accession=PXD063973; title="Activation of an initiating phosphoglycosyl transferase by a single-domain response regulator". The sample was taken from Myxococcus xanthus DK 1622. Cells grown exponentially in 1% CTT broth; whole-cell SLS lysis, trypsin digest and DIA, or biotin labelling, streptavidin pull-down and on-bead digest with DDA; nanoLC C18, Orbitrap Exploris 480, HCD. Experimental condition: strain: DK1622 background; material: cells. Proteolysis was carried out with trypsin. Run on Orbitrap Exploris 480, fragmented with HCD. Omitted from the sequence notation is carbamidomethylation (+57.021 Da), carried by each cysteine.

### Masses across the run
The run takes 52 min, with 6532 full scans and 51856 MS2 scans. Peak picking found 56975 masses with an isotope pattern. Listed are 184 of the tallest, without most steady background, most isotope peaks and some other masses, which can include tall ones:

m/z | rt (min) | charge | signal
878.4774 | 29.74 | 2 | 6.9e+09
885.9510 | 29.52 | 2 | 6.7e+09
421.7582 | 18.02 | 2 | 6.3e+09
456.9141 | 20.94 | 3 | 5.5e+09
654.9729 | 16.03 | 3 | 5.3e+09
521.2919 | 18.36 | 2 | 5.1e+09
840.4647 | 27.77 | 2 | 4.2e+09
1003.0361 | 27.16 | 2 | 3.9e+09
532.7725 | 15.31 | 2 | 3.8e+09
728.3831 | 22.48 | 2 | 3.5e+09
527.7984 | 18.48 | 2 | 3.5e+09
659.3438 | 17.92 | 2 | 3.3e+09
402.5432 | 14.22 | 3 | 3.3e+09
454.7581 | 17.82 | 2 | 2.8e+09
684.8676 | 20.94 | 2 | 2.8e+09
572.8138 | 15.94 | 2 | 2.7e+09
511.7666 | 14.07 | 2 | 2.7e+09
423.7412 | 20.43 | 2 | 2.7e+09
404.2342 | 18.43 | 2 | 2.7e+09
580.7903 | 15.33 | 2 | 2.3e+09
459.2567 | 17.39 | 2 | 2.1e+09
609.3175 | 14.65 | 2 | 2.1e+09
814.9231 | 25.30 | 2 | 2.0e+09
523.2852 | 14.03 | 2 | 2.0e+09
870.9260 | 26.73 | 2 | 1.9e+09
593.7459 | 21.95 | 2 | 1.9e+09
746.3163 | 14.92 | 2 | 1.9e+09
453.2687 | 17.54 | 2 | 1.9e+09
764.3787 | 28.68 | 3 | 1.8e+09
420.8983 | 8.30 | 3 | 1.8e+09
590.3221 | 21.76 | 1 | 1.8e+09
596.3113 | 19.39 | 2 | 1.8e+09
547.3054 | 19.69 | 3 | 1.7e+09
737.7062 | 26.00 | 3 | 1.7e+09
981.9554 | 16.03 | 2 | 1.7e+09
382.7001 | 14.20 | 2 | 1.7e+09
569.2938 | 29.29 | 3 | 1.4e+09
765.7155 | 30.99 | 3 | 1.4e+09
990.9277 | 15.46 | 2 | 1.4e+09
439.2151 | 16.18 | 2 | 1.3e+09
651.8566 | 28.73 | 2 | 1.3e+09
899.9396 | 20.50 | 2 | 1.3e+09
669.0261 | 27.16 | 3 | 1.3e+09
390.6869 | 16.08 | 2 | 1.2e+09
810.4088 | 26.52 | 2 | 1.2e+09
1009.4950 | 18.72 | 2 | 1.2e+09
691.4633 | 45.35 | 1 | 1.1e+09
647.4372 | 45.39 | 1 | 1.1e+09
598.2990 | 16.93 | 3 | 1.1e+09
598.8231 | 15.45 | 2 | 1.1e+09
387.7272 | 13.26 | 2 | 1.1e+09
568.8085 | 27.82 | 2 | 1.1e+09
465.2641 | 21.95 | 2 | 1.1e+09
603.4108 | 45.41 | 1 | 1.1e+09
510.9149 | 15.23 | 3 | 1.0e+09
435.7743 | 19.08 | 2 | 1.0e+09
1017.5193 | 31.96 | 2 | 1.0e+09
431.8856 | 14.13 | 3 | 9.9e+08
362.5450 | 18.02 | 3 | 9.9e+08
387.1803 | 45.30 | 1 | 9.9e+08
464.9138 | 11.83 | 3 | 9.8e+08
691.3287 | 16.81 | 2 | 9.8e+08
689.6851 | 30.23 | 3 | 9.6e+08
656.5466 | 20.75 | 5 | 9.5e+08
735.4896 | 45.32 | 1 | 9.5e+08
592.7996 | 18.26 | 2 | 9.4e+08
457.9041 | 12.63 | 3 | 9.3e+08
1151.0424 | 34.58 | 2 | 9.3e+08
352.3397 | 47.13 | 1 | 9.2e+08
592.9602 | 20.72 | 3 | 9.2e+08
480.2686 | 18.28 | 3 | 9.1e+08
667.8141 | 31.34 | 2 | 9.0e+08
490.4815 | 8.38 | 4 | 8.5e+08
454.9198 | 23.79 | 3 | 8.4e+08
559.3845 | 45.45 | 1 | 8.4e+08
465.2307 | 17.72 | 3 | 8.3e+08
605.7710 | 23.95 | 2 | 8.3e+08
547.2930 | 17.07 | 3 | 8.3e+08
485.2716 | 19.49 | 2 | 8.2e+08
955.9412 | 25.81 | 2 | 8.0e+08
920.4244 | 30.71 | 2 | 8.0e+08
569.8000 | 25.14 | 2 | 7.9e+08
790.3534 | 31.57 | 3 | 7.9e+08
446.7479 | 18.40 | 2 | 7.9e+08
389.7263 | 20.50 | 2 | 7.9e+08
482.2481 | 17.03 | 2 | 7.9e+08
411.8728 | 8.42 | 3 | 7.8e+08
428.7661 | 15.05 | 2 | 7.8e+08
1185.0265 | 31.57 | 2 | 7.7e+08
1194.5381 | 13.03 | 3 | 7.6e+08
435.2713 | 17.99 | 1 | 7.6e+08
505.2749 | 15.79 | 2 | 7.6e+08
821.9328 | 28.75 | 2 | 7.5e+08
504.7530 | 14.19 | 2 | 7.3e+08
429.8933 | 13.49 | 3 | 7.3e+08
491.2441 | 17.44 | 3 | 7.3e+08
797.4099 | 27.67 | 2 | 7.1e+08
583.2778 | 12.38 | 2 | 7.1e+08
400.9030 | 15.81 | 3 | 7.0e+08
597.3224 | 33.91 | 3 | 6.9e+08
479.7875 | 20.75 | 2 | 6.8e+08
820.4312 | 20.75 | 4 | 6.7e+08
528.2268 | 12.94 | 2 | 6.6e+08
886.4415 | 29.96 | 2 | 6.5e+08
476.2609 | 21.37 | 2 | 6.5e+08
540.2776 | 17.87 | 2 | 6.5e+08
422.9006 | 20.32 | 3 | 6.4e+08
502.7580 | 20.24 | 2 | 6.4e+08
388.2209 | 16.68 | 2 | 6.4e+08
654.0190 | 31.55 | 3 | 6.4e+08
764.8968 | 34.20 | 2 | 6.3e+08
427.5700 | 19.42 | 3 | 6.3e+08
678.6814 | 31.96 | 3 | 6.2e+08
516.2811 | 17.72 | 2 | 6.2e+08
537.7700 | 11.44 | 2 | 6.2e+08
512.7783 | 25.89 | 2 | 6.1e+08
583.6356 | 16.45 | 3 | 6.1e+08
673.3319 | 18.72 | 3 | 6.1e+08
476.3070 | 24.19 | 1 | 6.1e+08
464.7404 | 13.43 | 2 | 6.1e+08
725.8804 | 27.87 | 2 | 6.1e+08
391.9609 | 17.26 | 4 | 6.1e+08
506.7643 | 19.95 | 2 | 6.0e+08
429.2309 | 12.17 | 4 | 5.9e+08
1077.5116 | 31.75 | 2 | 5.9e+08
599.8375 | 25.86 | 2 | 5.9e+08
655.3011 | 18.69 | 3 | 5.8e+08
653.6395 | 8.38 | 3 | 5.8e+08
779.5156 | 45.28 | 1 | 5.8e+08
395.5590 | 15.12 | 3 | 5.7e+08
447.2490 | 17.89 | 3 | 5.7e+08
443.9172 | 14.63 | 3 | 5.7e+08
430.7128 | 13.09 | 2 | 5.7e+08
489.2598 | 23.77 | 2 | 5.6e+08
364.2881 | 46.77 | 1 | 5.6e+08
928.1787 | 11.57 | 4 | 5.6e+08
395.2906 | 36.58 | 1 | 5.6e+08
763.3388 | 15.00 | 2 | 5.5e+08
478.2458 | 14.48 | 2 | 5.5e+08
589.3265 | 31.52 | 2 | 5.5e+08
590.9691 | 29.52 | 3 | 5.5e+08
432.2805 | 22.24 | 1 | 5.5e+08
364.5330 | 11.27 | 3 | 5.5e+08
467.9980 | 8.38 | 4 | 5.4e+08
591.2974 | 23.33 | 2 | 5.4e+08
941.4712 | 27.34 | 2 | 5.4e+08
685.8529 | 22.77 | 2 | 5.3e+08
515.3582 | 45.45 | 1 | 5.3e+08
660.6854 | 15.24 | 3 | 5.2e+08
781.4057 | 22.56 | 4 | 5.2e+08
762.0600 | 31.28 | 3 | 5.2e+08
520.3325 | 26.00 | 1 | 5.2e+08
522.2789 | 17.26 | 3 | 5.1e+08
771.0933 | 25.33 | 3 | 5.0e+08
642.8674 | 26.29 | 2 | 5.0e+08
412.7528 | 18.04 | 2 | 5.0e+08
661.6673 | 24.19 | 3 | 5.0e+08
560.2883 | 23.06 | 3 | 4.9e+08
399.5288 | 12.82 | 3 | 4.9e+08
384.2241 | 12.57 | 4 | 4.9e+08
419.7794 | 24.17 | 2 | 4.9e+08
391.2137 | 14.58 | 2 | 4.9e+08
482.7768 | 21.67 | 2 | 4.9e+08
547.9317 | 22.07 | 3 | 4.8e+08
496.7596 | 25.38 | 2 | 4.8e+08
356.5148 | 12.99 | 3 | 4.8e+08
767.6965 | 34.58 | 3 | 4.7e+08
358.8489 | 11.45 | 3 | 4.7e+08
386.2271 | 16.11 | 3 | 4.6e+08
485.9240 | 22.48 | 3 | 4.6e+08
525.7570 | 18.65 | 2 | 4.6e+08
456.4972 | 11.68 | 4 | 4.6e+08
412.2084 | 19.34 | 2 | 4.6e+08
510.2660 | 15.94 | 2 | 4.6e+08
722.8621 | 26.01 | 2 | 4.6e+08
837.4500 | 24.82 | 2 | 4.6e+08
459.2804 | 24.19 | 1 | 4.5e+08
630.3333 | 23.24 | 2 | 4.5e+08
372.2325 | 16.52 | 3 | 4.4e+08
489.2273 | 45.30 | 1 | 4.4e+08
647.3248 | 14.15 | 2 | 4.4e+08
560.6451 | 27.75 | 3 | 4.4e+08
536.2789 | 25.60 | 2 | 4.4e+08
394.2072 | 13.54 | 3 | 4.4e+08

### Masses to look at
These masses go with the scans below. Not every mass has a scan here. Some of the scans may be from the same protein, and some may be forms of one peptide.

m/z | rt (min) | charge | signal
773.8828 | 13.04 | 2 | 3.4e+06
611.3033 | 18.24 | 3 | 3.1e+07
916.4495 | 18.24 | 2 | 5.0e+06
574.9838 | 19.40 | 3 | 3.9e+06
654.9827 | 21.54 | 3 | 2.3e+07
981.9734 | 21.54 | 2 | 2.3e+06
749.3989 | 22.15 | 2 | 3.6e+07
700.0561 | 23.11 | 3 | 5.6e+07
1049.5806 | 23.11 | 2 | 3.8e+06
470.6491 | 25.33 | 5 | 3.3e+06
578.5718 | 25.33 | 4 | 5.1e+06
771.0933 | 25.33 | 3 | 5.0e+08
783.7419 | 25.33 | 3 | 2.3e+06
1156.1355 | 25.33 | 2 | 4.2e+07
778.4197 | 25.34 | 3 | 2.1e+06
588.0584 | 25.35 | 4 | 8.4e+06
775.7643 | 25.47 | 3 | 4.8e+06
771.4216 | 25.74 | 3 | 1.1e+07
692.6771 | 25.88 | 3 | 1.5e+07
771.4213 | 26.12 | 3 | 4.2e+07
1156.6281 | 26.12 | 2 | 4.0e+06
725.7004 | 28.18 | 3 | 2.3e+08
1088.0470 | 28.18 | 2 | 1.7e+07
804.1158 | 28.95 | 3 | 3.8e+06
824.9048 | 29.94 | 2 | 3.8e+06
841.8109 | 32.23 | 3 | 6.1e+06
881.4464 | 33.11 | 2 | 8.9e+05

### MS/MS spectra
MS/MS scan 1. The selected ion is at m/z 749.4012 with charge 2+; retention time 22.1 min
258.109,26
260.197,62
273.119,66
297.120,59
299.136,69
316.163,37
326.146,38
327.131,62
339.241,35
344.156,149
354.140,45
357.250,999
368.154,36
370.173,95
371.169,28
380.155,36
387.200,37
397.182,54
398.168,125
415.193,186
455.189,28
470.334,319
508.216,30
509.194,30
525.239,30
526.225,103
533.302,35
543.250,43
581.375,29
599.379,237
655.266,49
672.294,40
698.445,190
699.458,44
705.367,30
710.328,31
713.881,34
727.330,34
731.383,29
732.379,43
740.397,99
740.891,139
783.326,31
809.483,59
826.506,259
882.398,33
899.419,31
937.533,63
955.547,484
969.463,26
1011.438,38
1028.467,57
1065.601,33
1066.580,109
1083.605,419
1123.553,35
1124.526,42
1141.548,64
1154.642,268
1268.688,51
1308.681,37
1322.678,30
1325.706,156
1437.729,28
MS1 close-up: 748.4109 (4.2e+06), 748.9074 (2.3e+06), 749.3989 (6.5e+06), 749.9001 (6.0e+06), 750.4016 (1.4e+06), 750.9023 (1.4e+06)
Proposed peptide: ATGNAQEQVELPLK - high, 99%
Assignments: 260.197 is y2, 357.250 is y3, 470.334 is y4, 599.379 is y5, 698.445 is y6, 826.506 is y7, 955.547 is y8, 1083.605 is y9, 1154.642 is y10, 1268.688 is y11, 1325.706 is y12, 713.881 is y13^2, 344.156 is b4, 415.193 is b5, 543.250 is b6, 672.294 is b7, 899.419 is b9, 1028.467 is b10, 1141.548 is b11, 339.241 is y3-18, 809.483 is y7-17, 937.533 is y8-18, 1065.601 is y9-18, 1066.580 is y9-17, 533.302 is y9-18^2, 1308.681 is y12-17, 705.367 is y13-17^2, 326.146 is b4-18, 327.131 is b4-17, 397.182 is b5-18, 398.168 is b5-17, 525.239 is b6-18, 526.225 is b6-17, 655.266 is b7-17, 783.326 is b8-17, 882.398 is b9-17, 1011.438 is b10-17, 1124.526 is b11-17, 316.163 is a4, 387.200 is a5, 740.397 is prec-18^2, 740.891 is prec-17^2, 258.109 is int. QE, 273.119 is int. TGN, 371.169 is int. GNAQ

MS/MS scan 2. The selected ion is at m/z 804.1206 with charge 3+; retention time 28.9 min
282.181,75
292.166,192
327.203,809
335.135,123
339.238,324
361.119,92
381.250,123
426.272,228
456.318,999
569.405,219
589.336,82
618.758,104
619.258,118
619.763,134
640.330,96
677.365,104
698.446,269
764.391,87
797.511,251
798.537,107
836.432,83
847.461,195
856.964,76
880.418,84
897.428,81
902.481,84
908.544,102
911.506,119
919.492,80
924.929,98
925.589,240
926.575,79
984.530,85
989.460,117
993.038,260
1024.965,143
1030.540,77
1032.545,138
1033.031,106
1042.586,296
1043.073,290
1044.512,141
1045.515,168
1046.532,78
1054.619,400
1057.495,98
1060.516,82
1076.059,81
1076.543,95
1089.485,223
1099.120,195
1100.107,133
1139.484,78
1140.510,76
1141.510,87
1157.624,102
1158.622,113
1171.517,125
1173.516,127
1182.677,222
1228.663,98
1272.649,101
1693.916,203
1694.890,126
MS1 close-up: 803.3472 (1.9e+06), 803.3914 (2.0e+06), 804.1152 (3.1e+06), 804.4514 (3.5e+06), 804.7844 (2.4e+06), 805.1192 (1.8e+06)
Proposed peptide: VNIVYKPATGNAQEQVELPLKV - fairly high, 90%
Assignments: 456.318 is y4, 569.405 is y5, 698.446 is y6, 797.511 is y7, 1054.619 is y9, 1182.677 is y10, 1693.916 is y16, 847.461 is y16^2, 911.506 is y17^2, 993.038 is y18^2, 1042.586 is y19^2, 1099.120 is y20^2, 327.203 is b3, 426.272 is b4, 589.336 is b5, 1157.624 is b11, 1228.663 is b12, 856.964 is b16^2, 908.544 is y8-17, 984.530 is y18-17^2, 1694.890 is b16-18, 292.166 is int. YK, 339.238 is int. PLK, 1158.622 is b11 isotope

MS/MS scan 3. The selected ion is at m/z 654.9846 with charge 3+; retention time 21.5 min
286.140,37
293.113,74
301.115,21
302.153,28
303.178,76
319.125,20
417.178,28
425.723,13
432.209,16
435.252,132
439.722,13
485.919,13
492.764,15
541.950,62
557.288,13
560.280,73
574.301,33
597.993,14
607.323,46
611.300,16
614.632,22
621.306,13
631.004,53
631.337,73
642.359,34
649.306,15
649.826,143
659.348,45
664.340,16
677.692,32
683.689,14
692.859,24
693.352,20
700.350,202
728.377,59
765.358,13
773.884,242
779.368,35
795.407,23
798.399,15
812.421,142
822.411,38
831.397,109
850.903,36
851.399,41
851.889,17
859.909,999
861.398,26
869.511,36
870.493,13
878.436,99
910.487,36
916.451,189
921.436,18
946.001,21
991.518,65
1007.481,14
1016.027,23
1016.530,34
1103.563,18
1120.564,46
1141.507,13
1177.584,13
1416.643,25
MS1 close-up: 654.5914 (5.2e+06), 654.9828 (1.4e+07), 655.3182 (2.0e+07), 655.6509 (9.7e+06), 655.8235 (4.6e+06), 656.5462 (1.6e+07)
Proposed peptide: MLGDFTGQEDARPLEQR - high, 99%
Assignments: 303.178 is y2, 642.359 is y5, 435.252 is y7^2, 492.764 is y8^2, 557.288 is y9^2, 649.826 is y11^2, 700.350 is y12^2, 773.884 is y13^2, 831.397 is y14^2, 859.909 is y15^2, 916.451 is y16^2, 611.300 is y16^3, 302.153 is b3, 417.178 is b4, 850.903 is y15-18^2, 851.399 is y15-17^2, 649.306 is prec-17^3, 286.140 is int. LGD

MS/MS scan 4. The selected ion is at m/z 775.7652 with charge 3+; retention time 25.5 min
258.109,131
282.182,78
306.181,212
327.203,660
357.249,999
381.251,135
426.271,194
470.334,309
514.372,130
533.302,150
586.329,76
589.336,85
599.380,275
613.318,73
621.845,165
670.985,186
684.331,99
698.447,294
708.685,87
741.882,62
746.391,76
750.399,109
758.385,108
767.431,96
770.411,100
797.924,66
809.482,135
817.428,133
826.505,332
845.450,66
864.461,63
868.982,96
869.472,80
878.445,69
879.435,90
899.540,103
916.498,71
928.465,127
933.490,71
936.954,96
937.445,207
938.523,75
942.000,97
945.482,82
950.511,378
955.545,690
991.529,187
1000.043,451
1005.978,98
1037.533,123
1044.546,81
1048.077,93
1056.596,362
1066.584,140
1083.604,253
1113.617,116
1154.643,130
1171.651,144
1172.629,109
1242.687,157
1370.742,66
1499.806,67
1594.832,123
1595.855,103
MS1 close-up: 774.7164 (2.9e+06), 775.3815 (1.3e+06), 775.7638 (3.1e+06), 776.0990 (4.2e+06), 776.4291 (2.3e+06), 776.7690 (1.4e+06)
Relative to scan 2, this peptide measures about 85.07 Da lighter. Recurring here: scan 2's b3, b4 and b5. Moved by the same mass, divided by the ion's charge: scan 2's y17^2 to 868.982 (y16^2 here), y18^2 to 950.511 (y17^2 here), y19^2 to 1000.043 (y18^2 here), y20^2 to 1056.596 (y19^2 here).
Proposed peptide: VNIVYK[Methyl]PATGNAQEQVELPLK - fairly high, 90%
Assignments: 357.249 is y3, 470.334 is y4, 599.380 is y5, 698.447 is y6, 826.505 is y7, 955.545 is y8, 1083.604 is y9, 1154.643 is y10, 1594.832 is y15, 797.924 is y15^2, 868.982 is y16^2, 950.511 is y17^2, 1000.043 is y18^2, 1056.596 is y19^2, 1113.617 is y20^2, 327.203 is b3, 426.271 is b4, 589.336 is b5, 899.540 is b8, 1171.651 is b11, 586.329 is b11^2, 1242.687 is b12, 621.845 is b12^2, 1370.742 is b13, 1499.806 is b14, 750.399 is b14^2, 809.482 is y7-17, 938.523 is y8-17, 1066.584 is y9-17, 533.302 is y9-18^2, 942.000 is y17-17^2, 991.529 is y18-17^2, 1048.077 is y19-17^2, 741.882 is b14-17^2, 258.109 is int. QE, 306.181 is int. YK[Methyl]

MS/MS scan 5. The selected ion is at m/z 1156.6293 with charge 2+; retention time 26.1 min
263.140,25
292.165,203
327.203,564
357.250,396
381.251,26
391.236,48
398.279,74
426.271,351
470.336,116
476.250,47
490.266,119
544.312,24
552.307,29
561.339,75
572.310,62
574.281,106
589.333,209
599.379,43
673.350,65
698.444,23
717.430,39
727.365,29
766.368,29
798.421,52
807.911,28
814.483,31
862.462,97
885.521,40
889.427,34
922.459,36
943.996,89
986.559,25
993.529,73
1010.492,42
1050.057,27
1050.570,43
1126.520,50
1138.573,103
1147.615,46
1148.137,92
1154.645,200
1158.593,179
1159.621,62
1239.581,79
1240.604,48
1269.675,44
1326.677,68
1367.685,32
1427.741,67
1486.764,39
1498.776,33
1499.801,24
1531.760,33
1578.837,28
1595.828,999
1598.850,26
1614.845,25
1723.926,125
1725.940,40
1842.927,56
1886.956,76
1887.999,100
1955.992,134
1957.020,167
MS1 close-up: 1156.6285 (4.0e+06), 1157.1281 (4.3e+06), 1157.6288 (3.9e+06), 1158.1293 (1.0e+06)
Compared with scan 4, the neutral mass is about 13.03 Da lighter. Recurring here: that scan's b3, b4, b5, y3, y4, y5, y6 and y10. Shifted by that mass, divided by the ion's charge: scan 4's b14 to 1486.764, y16^2 to 862.462, y17^2 to 943.996, y18^2 to 993.529.
Proposed peptide: VNIVYKPATGN[Deamidated]AQEQVELPLK - high, 98%
Assignments: 357.250 is y3, 470.336 is y4, 599.379 is y5, 698.444 is y6, 1154.645 is y10, 1269.675 is y11, 1326.677 is y12, 1427.741 is y13, 1498.776 is y14, 1595.828 is y15, 798.421 is y15^2, 1723.926 is y16, 862.462 is y16^2, 943.996 is y17^2, 993.529 is y18^2, 327.203 is b3, 426.271 is b4, 589.333 is b5, 717.430 is b6, 814.483 is b7, 885.521 is b8, 986.559 is b9, 1486.764 is b14, 807.911 is b15^2, 1842.927 is b17, 1955.992 is b18, 572.310 is b5-17, 398.279 is a4, 561.339 is a5, 1147.615 is prec-18^2, 263.140 is int. VY, 292.165 is int. YK, 391.236 is int. VYK, 490.266 is int. NIVY

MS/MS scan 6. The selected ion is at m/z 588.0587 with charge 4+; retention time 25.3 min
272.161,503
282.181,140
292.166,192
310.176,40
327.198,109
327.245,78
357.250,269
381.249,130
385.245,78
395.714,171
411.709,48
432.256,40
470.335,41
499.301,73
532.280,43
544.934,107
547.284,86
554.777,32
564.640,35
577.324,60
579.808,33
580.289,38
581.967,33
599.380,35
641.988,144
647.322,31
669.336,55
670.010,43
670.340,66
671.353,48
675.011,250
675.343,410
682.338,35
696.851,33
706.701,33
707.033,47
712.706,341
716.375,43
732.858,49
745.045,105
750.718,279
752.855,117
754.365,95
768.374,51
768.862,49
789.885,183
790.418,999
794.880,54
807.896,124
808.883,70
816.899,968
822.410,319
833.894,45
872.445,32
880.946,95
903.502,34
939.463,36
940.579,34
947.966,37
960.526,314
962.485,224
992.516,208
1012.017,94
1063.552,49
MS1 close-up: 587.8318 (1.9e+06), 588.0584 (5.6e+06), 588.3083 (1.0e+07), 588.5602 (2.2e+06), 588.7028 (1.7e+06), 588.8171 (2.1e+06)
Compared with scan 4, this peptide measures about 23.93 Da heavier. Shared peaks include that scan's b3, y3, y4 and y5. Moved by the same mass, divided by the ion's charge: that scan's y16^2 to 880.946, y17^2 to 962.485, y18^2 to 1012.017.
Proposed peptide: VNIVYKPATGNAQEQVELPLK and a calcium ion in place of two protons (+37.947 Da), position not fixed by the fragments - fairly high, 90%
Assignments: 357.250 is y3, 470.335 is y4, 599.380 is y5, 682.338 is y12^2, 732.858 is y13^2, 768.374 is y14^2, 816.899 is y15^2, 880.946 is y16^2, 962.485 is y17^2, 641.988 is y17^3, 1012.017 is y18^2, 675.011 is y18^3, 712.706 is y19^3, 750.718 is y20^3, 327.198 is b3, 807.896 is y15-18^2, 872.445 is y16-17^2, 310.176 is b3-17, 675.343 is y18^3 isotope

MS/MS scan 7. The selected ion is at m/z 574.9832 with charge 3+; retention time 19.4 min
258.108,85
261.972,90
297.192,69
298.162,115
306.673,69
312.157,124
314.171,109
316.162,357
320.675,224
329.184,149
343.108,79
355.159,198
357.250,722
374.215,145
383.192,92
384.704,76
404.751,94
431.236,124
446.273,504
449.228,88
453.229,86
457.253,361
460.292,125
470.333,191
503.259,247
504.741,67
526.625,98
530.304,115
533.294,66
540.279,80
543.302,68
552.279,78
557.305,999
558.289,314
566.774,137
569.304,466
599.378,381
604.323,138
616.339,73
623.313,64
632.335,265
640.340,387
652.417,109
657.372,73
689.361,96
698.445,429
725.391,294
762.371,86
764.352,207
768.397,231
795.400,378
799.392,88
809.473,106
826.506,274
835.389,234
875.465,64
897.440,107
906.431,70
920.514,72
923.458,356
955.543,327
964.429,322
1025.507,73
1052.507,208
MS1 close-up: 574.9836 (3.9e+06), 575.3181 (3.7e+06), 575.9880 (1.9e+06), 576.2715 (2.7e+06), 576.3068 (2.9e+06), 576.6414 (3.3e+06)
Relative to scan 1, this peptide measures about 225.14 Da heavier. Shared peaks include scan 1's y3, y4, y5, y6, y7 and y8. Moved by the same mass: scan 1's b4 to 569.304 (b6 here), b5 to 640.340 (b7 here), b6 to 768.397 (b8 here), b7 to 897.440 (b9 here).
Proposed peptide: KPATGNAQEQVELPLK - high, 99%
Assignments: 357.250 is y3, 470.333 is y4, 599.378 is y5, 698.445 is y6, 826.506 is y7, 955.543 is y8, 297.192 is b3, 569.304 is b6, 640.340 is b7, 320.675 is b7^2, 768.397 is b8, 384.704 is b8^2, 897.440 is b9, 449.228 is b9^2, 1025.507 is b10, 809.473 is y7-17, 404.751 is y7-18^2, 533.294 is y9-18^2, 552.279 is b6-17, 623.313 is b7-17, 312.157 is b7-17^2, 504.741 is b10-17^2

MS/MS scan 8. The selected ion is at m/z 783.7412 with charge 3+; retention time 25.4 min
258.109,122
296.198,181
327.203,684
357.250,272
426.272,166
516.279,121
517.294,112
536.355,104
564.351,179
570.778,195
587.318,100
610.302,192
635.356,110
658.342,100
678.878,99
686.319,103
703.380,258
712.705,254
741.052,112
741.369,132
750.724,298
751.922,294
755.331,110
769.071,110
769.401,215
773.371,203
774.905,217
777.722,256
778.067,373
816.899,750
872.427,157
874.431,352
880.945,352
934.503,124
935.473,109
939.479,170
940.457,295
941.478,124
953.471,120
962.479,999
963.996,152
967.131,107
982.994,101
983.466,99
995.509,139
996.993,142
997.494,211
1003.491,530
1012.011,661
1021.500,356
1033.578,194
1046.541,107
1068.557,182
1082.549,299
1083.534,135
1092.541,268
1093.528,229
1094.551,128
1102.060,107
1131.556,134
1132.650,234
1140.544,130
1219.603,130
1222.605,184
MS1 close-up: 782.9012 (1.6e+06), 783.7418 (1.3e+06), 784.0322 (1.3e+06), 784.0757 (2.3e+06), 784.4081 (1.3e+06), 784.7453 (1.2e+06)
Proposed peptide: VNIVYKPATGNAQEQVELPLK with a calcium ion in place of two protons (+37.947 Da); the site is not settled - low, 40%; none of these - low, 60%
Assignments: 357.250 is y3, 816.899 is y15^2, 880.945 is y16^2, 962.479 is y17^2, 1012.011 is y18^2, 1068.557 is y19^2, 712.705 is y19^3, 750.724 is y20^3, 327.203 is b3, 426.272 is b4, 940.457 is b17^2, 996.993 is b18^2, 1102.060 is b20^2, 872.427 is y16-17^2, 953.471 is y17-18^2, 1003.491 is y18-17^2, 778.067 is prec-17^3, 258.109 is int. QE, 997.494 is b18^2 isotope

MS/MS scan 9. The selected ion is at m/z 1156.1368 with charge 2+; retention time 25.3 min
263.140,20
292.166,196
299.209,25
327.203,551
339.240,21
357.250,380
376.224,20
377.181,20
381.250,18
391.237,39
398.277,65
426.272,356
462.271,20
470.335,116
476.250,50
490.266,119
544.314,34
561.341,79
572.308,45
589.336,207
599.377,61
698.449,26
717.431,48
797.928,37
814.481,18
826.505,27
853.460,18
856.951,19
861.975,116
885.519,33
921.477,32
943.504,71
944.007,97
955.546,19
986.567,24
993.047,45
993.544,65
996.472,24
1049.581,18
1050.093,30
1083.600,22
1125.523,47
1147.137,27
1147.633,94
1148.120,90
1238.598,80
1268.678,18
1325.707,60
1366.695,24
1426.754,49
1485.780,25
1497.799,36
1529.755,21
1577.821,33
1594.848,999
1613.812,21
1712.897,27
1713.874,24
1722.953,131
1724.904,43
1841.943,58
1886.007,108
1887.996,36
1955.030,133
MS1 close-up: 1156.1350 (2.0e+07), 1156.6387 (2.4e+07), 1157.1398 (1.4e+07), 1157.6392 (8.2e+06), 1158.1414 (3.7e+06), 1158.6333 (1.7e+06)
Relative to scan 5, the neutral mass is about 0.99 Da lighter. Recurring here: scan 5's b6, b7, b8, b9, y3, y4, y5 and y6. Moved by the same mass: scan 5's b14 to 1485.780, b17 to 1841.943, b18 to 1955.030, y11 to 1268.678, y12 to 1325.707.
Proposed peptide: VNIVYKPATGNAQEQVELPLK - high, 99%
Assignments: 357.250 is y3, 470.335 is y4, 599.377 is y5, 698.449 is y6, 826.505 is y7, 955.546 is y8, 1083.600 is y9, 1268.678 is y11, 1325.707 is y12, 1426.754 is y13, 1497.799 is y14, 1594.848 is y15, 797.928 is y15^2, 1722.953 is y16, 861.975 is y16^2, 1886.007 is y17, 943.504 is y17^2, 993.047 is y18^2, 1049.581 is y19^2, 327.203 is b3, 426.272 is b4, 589.336 is b5, 717.431 is b6, 814.481 is b7, 885.519 is b8, 986.567 is b9, 1485.780 is b14, 1712.897 is b16, 856.951 is b16^2, 1841.943 is b17, 921.477 is b17^2, 1955.030 is b18, 339.240 is y3-18, 1577.821 is y15-17, 853.460 is y16-17^2, 572.308 is b5-17, 299.209 is a3, 398.277 is a4, 561.341 is a5, 1147.137 is prec-18^2, 1147.633 is prec-17^2, 263.140 is int. VY, 292.166 is int. YK, 376.224 is int. IVY, 391.237 is int. VYK, 490.266 is int. NIVY, 944.007 is y17^2 isotope, 993.544 is y18^2 isotope

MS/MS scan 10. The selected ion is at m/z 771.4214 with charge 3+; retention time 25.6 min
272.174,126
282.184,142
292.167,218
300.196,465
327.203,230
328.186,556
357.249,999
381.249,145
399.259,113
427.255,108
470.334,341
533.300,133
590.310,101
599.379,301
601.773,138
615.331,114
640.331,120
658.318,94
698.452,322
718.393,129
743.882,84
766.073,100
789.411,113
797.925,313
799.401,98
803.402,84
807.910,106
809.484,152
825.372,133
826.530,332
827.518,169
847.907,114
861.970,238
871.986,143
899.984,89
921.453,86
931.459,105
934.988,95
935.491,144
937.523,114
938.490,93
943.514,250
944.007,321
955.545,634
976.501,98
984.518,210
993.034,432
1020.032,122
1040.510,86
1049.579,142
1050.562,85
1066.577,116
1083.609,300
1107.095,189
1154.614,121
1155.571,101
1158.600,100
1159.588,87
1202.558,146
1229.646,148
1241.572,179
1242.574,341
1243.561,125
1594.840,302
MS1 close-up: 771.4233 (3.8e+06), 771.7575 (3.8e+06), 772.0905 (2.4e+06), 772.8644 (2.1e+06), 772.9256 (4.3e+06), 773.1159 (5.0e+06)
The same neutral mass as scan 5, in a different charge state and at about the same time. A modification may sit on another residue here, which would move the fragments between the two sites. Shared peaks include scan 5's b15^2, y3, y4, y5 and y6.
Proposed peptide: VN[Deamidated]IVYKPATGNAQEQVELPLK - high, 98%
Assignments: 357.249 is y3, 470.334 is y4, 599.379 is y5, 300.196 is y5^2, 698.452 is y6, 955.545 is y8, 1083.609 is y9, 1594.840 is y15, 797.925 is y15^2, 861.970 is y16^2, 943.514 is y17^2, 993.034 is y18^2, 1049.579 is y19^2, 1107.095 is y20^2, 328.186 is b3, 427.255 is b4, 590.310 is b5, 1158.600 is b11, 1229.646 is b12, 615.331 is b12^2, 743.882 is b14^2, 807.910 is b15^2, 809.484 is y7-17, 937.523 is y8-18, 1066.577 is y9-17, 533.300 is y9-18^2, 789.411 is y15-17^2, 934.988 is y17-17^2, 984.518 is y18-17^2, 799.401 is b15-17^2, 399.259 is a4, 292.167 is int. YK, 935.491 is y17-17^2 isotope

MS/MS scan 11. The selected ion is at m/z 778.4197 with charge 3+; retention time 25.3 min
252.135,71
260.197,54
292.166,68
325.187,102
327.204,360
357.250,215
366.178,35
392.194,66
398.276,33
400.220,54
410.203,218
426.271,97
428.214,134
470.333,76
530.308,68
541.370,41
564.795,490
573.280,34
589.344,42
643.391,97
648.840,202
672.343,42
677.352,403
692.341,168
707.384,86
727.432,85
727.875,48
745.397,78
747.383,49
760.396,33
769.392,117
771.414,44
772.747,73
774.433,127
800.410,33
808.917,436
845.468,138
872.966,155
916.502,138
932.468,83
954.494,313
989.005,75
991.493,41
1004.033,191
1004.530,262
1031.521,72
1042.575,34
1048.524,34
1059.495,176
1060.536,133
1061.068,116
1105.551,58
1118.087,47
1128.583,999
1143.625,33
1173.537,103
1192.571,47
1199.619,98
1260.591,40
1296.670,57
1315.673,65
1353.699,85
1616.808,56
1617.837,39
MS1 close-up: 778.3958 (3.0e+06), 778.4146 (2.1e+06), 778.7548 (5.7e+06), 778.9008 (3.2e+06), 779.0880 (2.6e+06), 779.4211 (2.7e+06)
Proposed peptide: VNIVYKPATGNAQEQVELPLK with a sodium ion in place of a proton (+21.982 Da); the site is not settled - low, 40%; none of these - low, 60%
Assignments: 260.197 is y2, 357.250 is y3, 470.333 is y4, 760.396 is y14^2, 1616.808 is y15, 808.917 is y15^2, 872.966 is y16^2, 954.494 is y17^2, 1004.033 is y18^2, 707.384 is y19^3, 745.397 is y20^3, 327.204 is b3, 426.271 is b4, 589.344 is b5, 932.468 is b17^2, 989.005 is b18^2, 800.410 is y15-17^2, 398.276 is a4, 772.747 is prec-17^3, 1004.530 is y18^2 isotope

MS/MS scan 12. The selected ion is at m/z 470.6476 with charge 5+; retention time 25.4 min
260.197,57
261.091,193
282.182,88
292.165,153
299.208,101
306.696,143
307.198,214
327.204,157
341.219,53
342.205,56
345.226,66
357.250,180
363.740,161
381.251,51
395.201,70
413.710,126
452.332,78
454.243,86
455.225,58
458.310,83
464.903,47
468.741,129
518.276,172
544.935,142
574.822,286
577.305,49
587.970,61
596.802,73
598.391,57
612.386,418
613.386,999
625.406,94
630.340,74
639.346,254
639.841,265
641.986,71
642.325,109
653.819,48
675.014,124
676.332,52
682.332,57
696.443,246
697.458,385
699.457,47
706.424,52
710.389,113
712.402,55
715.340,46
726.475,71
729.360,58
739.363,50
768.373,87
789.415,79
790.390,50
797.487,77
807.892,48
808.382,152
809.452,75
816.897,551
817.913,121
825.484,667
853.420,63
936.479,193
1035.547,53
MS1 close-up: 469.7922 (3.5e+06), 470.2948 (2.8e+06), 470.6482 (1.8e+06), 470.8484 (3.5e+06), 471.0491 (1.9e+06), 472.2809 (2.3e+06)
Proposed peptide: VNIVYKPATGNAQEQVELPLK with a calcium ion in place of two protons (+37.947 Da); the site is not settled - low, 40%; none of these - low, 60%
Assignments: 260.197 is y2, 357.250 is y3, 596.802 is y10^2, 653.819 is y11^2, 682.332 is y12^2, 768.373 is y14^2, 816.897 is y15^2, 641.986 is y17^3, 675.014 is y18^3, 327.204 is b3, 807.892 is y15-18^2, 808.382 is y15-17^2, 299.208 is a3, 642.325 is y17^3 isotope

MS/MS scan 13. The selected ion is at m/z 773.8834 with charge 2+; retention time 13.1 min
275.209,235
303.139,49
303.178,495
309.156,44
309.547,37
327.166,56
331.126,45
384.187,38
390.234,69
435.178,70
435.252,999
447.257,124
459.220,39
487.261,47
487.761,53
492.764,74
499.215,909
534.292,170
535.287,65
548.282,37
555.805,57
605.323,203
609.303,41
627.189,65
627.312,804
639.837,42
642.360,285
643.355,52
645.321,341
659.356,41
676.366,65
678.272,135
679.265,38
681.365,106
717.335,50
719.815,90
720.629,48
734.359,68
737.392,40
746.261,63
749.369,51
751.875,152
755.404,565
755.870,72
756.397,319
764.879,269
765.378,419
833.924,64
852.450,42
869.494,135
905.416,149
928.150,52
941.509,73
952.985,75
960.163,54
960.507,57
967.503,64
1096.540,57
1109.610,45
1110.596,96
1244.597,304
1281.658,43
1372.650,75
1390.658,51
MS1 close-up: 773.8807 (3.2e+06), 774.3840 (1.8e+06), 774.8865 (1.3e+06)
Against scan 3, the neutral mass is about 416.18 Da lighter. Recurring here: that scan's y2, y5, y7^2 and y8^2.
Proposed peptide: FTGQEDARPLEQR - medium, 70%; none of these - very low, 30%
Assignments: 303.178 is y2, 642.360 is y5, 869.494 is y7, 435.252 is y7^2, 492.764 is y8^2, 678.272 is b6, 905.416 is b8, 1244.597 is b11, 1372.650 is b12, 967.503 is y8-17, 1096.540 is y9-17, 548.282 is y9-18^2, 764.879 is prec-18^2, 765.378 is prec-17^2

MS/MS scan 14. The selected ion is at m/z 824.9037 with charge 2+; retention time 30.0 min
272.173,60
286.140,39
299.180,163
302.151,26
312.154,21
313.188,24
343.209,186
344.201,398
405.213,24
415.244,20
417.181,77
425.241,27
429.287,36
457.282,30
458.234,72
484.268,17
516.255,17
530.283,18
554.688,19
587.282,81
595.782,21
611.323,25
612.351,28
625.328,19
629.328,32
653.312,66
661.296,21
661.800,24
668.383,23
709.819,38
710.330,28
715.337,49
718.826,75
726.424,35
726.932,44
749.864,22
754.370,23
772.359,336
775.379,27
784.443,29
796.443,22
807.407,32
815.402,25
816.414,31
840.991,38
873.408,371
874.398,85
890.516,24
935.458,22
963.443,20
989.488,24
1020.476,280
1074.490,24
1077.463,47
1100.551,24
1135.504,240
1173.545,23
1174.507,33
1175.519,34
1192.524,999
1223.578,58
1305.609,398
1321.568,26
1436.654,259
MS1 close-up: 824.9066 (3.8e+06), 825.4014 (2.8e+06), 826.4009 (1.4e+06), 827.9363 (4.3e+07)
Proposed peptide: VLMLGDFTGQEDARP - high, 99%
Assignments: 272.173 is y2, 343.209 is y3, 458.234 is y4, 587.282 is y5, 715.337 is y6, 772.359 is y7, 873.408 is y8, 1020.476 is y9, 1135.504 is y10, 1192.524 is y11, 1305.609 is y12, 653.312 is y12^2, 1436.654 is y13, 718.826 is y13^2, 775.379 is y14^2, 344.201 is b3, 457.282 is b4, 629.328 is b6, 1174.507 is y11-18, 709.819 is y13-18^2, 611.323 is b6-18, 429.287 is a4, 286.140 is int. LGD, 417.181 is int. MLGD, 1175.519 is y11-18 isotope

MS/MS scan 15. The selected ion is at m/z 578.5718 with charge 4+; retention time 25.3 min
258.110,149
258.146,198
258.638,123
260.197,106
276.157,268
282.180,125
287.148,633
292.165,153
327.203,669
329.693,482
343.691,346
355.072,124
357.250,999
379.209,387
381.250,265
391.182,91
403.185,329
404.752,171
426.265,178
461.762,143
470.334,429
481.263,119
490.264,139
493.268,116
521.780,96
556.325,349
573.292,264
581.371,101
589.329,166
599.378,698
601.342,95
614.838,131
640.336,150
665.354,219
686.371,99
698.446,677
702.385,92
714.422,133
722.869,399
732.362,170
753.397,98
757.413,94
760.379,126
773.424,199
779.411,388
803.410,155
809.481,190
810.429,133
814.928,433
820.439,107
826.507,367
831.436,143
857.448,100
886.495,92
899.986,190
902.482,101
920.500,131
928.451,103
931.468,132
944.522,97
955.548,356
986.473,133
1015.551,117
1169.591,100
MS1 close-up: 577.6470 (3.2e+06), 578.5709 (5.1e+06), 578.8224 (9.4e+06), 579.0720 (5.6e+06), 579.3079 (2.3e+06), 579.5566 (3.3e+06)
Same neutral mass as scan 9, in a different charge state and at about the same time. Shared peaks include scan 9's b3, b5, y3, y4, y5, y6, y7 and y8.
Proposed peptide: VNIVYKPATGNAQEQVELPLK - high, 99%
Assignments: 260.197 is y2, 357.250 is y3, 470.334 is y4, 599.378 is y5, 698.446 is y6, 826.507 is y7, 955.548 is y8, 327.203 is b3, 589.329 is b5, 614.838 is b12^2, 581.371 is y5-18, 809.481 is y7-17, 404.752 is y7-18^2, 490.264 is int. NIVY
Likely interfering peptide: HGAHLGIALDGDADRLIVVDEK, charge 4, m/z 579.31; its peaks: 276.157 is y2, 391.182 is y3, 403.185 is b4, 573.292 is b6, 686.371 is b7, 757.413 is b8

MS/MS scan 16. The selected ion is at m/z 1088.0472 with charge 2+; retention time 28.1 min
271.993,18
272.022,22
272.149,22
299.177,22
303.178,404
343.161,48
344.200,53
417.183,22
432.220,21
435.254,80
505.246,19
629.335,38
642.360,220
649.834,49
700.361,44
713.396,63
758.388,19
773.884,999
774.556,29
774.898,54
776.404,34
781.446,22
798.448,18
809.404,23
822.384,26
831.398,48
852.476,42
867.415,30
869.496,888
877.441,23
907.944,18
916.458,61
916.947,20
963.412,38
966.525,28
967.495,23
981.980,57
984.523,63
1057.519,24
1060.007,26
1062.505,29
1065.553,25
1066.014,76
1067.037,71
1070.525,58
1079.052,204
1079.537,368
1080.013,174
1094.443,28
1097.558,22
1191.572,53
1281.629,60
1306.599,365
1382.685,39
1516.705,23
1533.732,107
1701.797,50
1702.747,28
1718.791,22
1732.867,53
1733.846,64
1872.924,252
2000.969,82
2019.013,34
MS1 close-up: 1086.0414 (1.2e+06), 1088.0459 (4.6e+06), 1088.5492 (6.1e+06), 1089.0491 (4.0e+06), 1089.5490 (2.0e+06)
Relative to scan 3, the neutral mass is about 212.15 Da heavier. The peaks in common include scan 3's y2, y5, y11^2, y12^2, y13^2, y14^2 and y16^2. Shifted by that mass: that scan's b4 to 629.335 (b6 here).
Proposed peptide: VLMLGDFTGQEDARPLEQR - high, 99%
Assignments: 303.178 is y2, 432.220 is y3, 642.360 is y5, 798.448 is y6, 869.496 is y7, 984.523 is y8, 649.834 is y11^2, 700.361 is y12^2, 773.884 is y13^2, 831.398 is y14^2, 1718.791 is y15, 916.458 is y16^2, 981.980 is y17^2, 344.200 is b3, 629.335 is b6, 776.404 is b7, 877.441 is b8, 1191.572 is b11, 1306.599 is b12, 1533.732 is b14, 1872.924 is b17, 2000.969 is b18, 781.446 is y6-17, 852.476 is y7-17, 966.525 is y8-18, 967.495 is y8-17, 1281.629 is y11-17, 1382.685 is y12-17, 822.384 is y14-18^2, 1701.797 is y15-17, 907.944 is y16-17^2, 758.388 is b7-18, 1516.705 is b14-17, 1079.052 is prec-18^2, 1079.537 is prec-17^2, 417.183 is int. MLGD

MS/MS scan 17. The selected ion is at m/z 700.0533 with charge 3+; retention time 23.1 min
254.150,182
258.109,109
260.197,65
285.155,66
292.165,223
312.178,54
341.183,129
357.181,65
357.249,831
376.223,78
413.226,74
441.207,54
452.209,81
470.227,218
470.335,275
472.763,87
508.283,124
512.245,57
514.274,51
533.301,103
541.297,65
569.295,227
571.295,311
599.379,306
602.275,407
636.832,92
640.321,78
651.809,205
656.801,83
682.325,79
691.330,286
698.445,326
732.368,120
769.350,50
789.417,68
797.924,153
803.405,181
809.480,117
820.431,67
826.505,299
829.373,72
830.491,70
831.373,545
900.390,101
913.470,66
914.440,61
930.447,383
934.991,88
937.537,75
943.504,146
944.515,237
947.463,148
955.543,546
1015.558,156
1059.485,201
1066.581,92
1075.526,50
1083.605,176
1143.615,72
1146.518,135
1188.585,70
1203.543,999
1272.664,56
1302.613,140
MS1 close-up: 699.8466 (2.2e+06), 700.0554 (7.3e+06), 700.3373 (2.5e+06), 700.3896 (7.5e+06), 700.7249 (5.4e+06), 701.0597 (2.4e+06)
Compared with scan 15, this peptide measures about 213.12 Da lighter. Shared peaks include scan 15's y2, y3, y4, y5, y6, y7 and y8. Moved by the same mass, divided by the ion's charge: scan 15's b12^2 to 508.283 (b10^2 here).
Proposed peptide: IVYKPATGNAQEQVELPLK - high, 99%
Assignments: 260.197 is y2, 357.249 is y3, 470.335 is y4, 599.379 is y5, 698.445 is y6, 826.505 is y7, 955.543 is y8, 1083.605 is y9, 797.924 is y15^2, 943.504 is y17^2, 376.223 is b3, 944.515 is b9, 472.763 is b9^2, 1015.558 is b10, 508.283 is b10^2, 1143.615 is b11, 1272.664 is b12, 636.832 is b12^2, 809.480 is y7-17, 937.537 is y8-18, 1066.581 is y9-17, 533.301 is y9-18^2, 789.417 is y15-17^2, 934.991 is y17-17^2, 258.109 is int. QE, 292.165 is int. YK, 441.207 is int. PATGN, 512.245 is int. PATGNA

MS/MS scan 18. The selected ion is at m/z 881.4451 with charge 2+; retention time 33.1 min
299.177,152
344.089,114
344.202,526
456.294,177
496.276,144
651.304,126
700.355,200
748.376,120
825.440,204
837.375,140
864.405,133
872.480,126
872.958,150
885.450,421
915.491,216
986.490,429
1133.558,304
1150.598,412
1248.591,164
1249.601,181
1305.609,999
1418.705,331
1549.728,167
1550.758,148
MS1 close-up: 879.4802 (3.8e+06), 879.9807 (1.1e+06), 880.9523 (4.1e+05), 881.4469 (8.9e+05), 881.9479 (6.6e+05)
Against scan 14, the neutral mass is about 113.08 Da heavier. Recurring here: that scan's b3. Shifted by that mass: scan 14's y3 to 456.294 (y4 here), y5 to 700.355 (y6 here), y7 to 885.450 (y8 here), y8 to 986.490 (y9 here), y9 to 1133.558 (y10 here).
Proposed peptide: VLMLGDFTGQEDARPL - high, 99%
Assignments: 456.294 is y4, 700.355 is y6, 885.450 is y8, 986.490 is y9, 1133.558 is y10, 1248.591 is y11, 1305.609 is y12, 1418.705 is y13, 1549.728 is y14, 344.202 is b3, 1249.601 is y11 isotope

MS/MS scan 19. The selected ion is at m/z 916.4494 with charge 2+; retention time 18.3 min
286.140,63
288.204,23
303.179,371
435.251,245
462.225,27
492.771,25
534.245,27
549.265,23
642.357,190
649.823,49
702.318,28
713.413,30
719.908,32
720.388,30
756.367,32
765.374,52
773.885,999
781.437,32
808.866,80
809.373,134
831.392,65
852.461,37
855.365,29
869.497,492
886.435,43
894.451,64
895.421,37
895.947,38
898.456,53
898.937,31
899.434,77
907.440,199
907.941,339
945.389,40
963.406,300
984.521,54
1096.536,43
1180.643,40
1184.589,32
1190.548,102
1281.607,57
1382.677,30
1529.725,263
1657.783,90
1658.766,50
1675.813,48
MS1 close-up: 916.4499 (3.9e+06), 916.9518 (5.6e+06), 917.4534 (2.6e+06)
Compared with scan 3, this peptide measures about 131.05 Da lighter. The peaks in common include that scan's y2, y5, y8^2, y11^2, y13^2 and y14^2.
Proposed peptide: LGDFTGQEDARPLEQR - high, 99%
Assignments: 303.179 is y2, 642.357 is y5, 869.497 is y7, 984.521 is y8, 492.771 is y8^2, 649.823 is y11^2, 773.885 is y13^2, 831.392 is y14^2, 286.140 is b3, 963.406 is b9, 1190.548 is b11, 1529.725 is b14, 765.374 is b14^2, 1657.783 is b15, 781.437 is y6-17, 852.461 is y7-17, 1096.536 is y9-17, 1281.607 is y11-17, 702.318 is b7-17, 945.389 is b9-18, 1382.677 is b13-18, 756.367 is b14-18^2, 907.440 is prec-18^2, 907.941 is prec-17^2

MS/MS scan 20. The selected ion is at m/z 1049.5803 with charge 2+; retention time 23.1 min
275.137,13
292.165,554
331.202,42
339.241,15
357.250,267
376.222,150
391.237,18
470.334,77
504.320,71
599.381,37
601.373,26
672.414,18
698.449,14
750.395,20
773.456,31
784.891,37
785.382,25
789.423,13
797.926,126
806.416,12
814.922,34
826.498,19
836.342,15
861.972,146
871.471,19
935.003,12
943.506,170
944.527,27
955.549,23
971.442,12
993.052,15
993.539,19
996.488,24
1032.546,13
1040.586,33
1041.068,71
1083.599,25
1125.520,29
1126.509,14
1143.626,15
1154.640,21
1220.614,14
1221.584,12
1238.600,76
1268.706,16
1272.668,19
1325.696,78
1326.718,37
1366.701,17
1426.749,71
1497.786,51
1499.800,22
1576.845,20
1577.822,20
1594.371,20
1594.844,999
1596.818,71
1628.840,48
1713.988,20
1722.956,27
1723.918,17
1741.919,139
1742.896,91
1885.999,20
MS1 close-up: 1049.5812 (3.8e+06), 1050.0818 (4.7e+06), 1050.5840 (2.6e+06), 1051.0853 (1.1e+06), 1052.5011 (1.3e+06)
Same neutral mass as scan 17, at another charge and at about the same time. Shared peaks include that scan's y4, y5, y6, y7, y8, y9, y15^2 and y17^2.
Proposed peptide: IVYKPATGNAQEQVELPLK - high, 99%
Assignments: 357.250 is y3, 470.334 is y4, 599.381 is y5, 698.449 is y6, 826.498 is y7, 955.549 is y8, 1083.599 is y9, 1154.640 is y10, 1268.706 is y11, 1325.696 is y12, 1426.749 is y13, 1497.786 is y14, 1594.844 is y15, 797.926 is y15^2, 1722.956 is y16, 861.972 is y16^2, 1885.999 is y17, 943.506 is y17^2, 993.052 is y18^2, 376.222 is b3, 504.320 is b4, 601.373 is b5, 672.414 is b6, 773.456 is b7, 944.527 is b9, 1143.626 is b11, 1272.668 is b12, 1499.800 is b14, 750.395 is b14^2, 1628.840 is b15, 814.922 is b15^2, 1741.919 is b16, 871.471 is b16^2, 339.241 is y3-18, 1576.845 is y15-18, 1577.822 is y15-17, 789.423 is y15-17^2, 935.003 is y17-17^2, 806.416 is b15-17^2, 1723.918 is b16-18, 1040.586 is prec-18^2, 1041.068 is prec-17^2, 292.165 is int. YK, 391.237 is int. VYK

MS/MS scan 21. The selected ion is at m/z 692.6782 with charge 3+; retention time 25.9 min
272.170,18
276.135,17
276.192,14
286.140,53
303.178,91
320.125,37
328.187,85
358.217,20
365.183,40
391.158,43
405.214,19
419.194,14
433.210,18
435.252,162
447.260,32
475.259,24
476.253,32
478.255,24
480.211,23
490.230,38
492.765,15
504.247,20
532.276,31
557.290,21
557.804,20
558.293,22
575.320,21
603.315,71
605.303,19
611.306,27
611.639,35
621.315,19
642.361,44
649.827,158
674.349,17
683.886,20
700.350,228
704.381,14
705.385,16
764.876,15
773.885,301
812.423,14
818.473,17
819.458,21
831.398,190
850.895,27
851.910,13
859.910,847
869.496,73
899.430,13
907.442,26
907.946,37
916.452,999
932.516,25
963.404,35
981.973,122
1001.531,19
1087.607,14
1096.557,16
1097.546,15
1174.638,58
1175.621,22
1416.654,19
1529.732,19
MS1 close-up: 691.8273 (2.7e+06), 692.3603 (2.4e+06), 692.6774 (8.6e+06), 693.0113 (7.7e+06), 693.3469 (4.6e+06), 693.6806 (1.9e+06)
Against scan 16, this peptide measures about 99.07 Da lighter. Shared peaks include that scan's y5, y7, y11^2, y12^2, y13^2, y14^2, y16^2 and y17^2.
Proposed peptide: LMLGDFTGQEDARPLEQR - high, 99%
Assignments: 303.178 is y2, 642.361 is y5, 869.496 is y7, 435.252 is y7^2, 492.765 is y8^2, 557.290 is y9^2, 621.315 is y10^2, 649.827 is y11^2, 700.350 is y12^2, 773.885 is y13^2, 831.398 is y14^2, 859.910 is y15^2, 916.452 is y16^2, 611.306 is y16^3, 981.973 is y17^2, 358.217 is b3, 1529.732 is y13-17, 764.876 is y13-18^2, 907.442 is y16-18^2, 907.946 is y16-17^2, 1416.654 is b13-18, 286.140 is int. LGD, 320.125 is int. GDF, 433.210 is int. LGDF, 611.639 is y16^3 isotope

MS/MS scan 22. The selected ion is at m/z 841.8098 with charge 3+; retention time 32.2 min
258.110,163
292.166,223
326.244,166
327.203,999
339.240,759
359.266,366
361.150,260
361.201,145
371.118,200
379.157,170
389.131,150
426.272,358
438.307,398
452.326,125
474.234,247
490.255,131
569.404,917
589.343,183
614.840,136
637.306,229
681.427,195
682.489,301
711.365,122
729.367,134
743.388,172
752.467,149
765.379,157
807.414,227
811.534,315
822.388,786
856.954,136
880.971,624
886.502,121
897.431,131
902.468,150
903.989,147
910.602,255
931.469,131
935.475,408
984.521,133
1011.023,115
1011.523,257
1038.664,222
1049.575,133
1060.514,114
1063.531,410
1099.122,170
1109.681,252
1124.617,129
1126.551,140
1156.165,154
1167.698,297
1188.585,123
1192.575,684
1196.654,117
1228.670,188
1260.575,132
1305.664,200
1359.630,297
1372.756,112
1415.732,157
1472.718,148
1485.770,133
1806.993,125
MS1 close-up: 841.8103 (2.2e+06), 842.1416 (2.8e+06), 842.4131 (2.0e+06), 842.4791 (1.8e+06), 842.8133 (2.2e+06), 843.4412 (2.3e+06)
Compared with scan 2, the neutral mass is about 113.07 Da heavier. Recurring here: that scan's b3, b4, b5, b12 and b16^2. Shifted by that mass, divided by the ion's charge: that scan's y5 to 682.489 (y6 here), y9 to 1167.698 (y10 here), y16 to 1806.993 (y17 here), y16^2 to 903.989 (y17^2 here), y18^2 to 1049.575 (y19^2 here).
Proposed peptide: VNIVYKPATGNAQEQVELPLKVL - high, 99%
Assignments: 359.266 is y3, 569.404 is y5, 682.489 is y6, 811.534 is y7, 910.602 is y8, 1038.664 is y9, 1167.698 is y10, 1806.993 is y17, 903.989 is y17^2, 1049.575 is y19^2, 1099.122 is y20^2, 327.203 is b3, 426.272 is b4, 589.343 is b5, 1228.670 is b12, 614.840 is b12^2, 1485.770 is b14, 743.388 is b14^2, 807.414 is b15^2, 856.954 is b16^2, 1196.654 is b22^2, 339.240 is int. PLK, 438.307 is int. PLKV, 452.326 is int. LPLK

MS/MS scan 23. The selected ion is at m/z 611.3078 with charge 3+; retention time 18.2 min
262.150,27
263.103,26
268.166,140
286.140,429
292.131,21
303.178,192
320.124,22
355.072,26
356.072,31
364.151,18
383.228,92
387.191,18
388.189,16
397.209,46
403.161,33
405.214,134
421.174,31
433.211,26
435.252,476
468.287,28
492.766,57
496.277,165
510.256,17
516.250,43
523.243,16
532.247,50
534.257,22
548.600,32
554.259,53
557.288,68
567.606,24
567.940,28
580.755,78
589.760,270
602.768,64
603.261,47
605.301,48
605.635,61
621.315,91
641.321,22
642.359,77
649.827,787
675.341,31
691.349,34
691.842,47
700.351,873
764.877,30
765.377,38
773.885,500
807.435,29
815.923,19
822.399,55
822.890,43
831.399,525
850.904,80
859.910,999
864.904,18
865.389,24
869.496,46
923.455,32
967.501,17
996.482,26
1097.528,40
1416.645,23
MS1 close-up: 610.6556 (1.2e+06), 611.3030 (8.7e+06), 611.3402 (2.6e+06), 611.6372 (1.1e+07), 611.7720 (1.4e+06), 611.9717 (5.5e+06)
Same neutral mass as scan 19, in a different charge state and at about the same time. The peaks in common include scan 19's b3, y2, y5, y7, y8^2, y11^2, y13^2 and y14^2.
Proposed peptide: LGDFTGQEDARPLEQR - fairly high, 90%
Assignments: 303.178 is y2, 642.359 is y5, 869.496 is y7, 435.252 is y7^2, 492.766 is y8^2, 557.288 is y9^2, 621.315 is y10^2, 649.827 is y11^2, 700.351 is y12^2, 773.885 is y13^2, 831.399 is y14^2, 859.910 is y15^2, 286.140 is b3, 433.211 is b4, 534.257 is b5, 967.501 is y8-17, 691.349 is y12-18^2, 764.877 is y13-18^2, 822.399 is y14-18^2, 822.890 is y14-17^2, 850.904 is y15-18^2, 516.250 is b5-18, 691.842 is b13-18^2, 405.214 is a4, 605.301 is prec-18^3, 263.103 is int. DF, 320.124 is int. GDF, 364.151 is int. DFT, 421.174 is int. GDFT, 605.635 is prec-18^3 isotope, 765.377 is y13-18^2 isotope

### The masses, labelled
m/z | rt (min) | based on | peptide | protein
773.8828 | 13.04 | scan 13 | FTGQEDARPLEQR (uncertain) | Type VI secretion system-associated protein (Q1D305), if the peptide is right
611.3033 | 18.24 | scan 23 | LGDFTGQEDARPLEQR | Type VI secretion system-associated protein (Q1D305)
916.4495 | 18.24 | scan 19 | LGDFTGQEDARPLEQR | Type VI secretion system-associated protein (Q1D305)
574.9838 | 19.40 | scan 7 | KPATGNAQEQVELPLK | Type VI secretion system-associated protein (Q1D305)
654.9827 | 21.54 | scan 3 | MLGDFTGQEDARPLEQR | Type VI secretion system-associated protein (Q1D305)
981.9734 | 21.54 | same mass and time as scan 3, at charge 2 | MLGDFTGQEDARPLEQR | Type VI secretion system-associated protein (Q1D305)
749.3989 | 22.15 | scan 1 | ATGNAQEQVELPLK | Type VI secretion system-associated protein (Q1D305)
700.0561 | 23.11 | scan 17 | IVYKPATGNAQEQVELPLK | Type VI secretion system-associated protein (Q1D305)
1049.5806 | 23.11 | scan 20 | IVYKPATGNAQEQVELPLK | Type VI secretion system-associated protein (Q1D305)
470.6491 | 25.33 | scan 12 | VNIVYKPATGNAQEQVELPLK + a calcium ion in place of two protons (+37.947 Da) (site open) (only a guess) | Type VI secretion system-associated protein (Q1D305), if the peptide is right
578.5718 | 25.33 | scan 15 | VNIVYKPATGNAQEQVELPLK | Type VI secretion system-associated protein (Q1D305)
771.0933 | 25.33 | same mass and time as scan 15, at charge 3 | VNIVYKPATGNAQEQVELPLK | Type VI secretion system-associated protein (Q1D305)
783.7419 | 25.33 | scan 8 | VNIVYKPATGNAQEQVELPLK and a calcium ion in place of two protons (+37.947 Da), position not fixed by the fragments (only a guess) | Type VI secretion system-associated protein (Q1D305), if the peptide is right
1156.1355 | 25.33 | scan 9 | VNIVYKPATGNAQEQVELPLK | Type VI secretion system-associated protein (Q1D305)
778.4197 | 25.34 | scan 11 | VNIVYKPATGNAQEQVELPLK + a sodium ion in place of a proton (+21.982 Da) (site open) (only a guess) | Type VI secretion system-associated protein (Q1D305), if the peptide is right
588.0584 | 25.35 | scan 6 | VNIVYKPATGNAQEQVELPLK, carrying a calcium ion in place of two protons (+37.947 Da) at an undetermined site | Type VI secretion system-associated protein (Q1D305)
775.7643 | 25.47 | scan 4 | VNIVYK[Methyl]PATGNAQEQVELPLK | Type VI secretion system-associated protein (Q1D305)
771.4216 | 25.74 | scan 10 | VN[Deamidated]IVYKPATGNAQEQVELPLK | Type VI secretion system-associated protein (Q1D305)
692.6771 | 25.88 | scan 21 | LMLGDFTGQEDARPLEQR | Type VI secretion system-associated protein (Q1D305)
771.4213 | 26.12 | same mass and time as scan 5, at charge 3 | VNIVYKPATGN[Deamidated]AQEQVELPLK | Type VI secretion system-associated protein (Q1D305)
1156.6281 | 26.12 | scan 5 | VNIVYKPATGN[Deamidated]AQEQVELPLK | Type VI secretion system-associated protein (Q1D305)
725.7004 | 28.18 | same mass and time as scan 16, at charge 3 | VLMLGDFTGQEDARPLEQR | Type VI secretion system-associated protein (Q1D305)
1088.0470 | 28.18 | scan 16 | VLMLGDFTGQEDARPLEQR | Type VI secretion system-associated protein (Q1D305)
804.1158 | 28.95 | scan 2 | VNIVYKPATGNAQEQVELPLKV | Type VI secretion system-associated protein (Q1D305)
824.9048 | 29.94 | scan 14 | VLMLGDFTGQEDARP | Type VI secretion system-associated protein (Q1D305)
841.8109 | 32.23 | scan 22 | VNIVYKPATGNAQEQVELPLKVL | Type VI secretion system-associated protein (Q1D305)
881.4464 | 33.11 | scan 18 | VLMLGDFTGQEDARPL | Type VI secretion system-associated protein (Q1D305)

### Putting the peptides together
- Scans 1, 2, 3, 4, 5, 6, 7, 9, 10, 14, 15, 16, 17, 18, 19, 20, 21, 22 and 23: 12 peptides of Type VI secretion system-associated protein (MXAN_4807, Q1D305). These scans cover residues 13-52 of its 164 residues. Scans 8, 11, 12 and 13 may belong here too.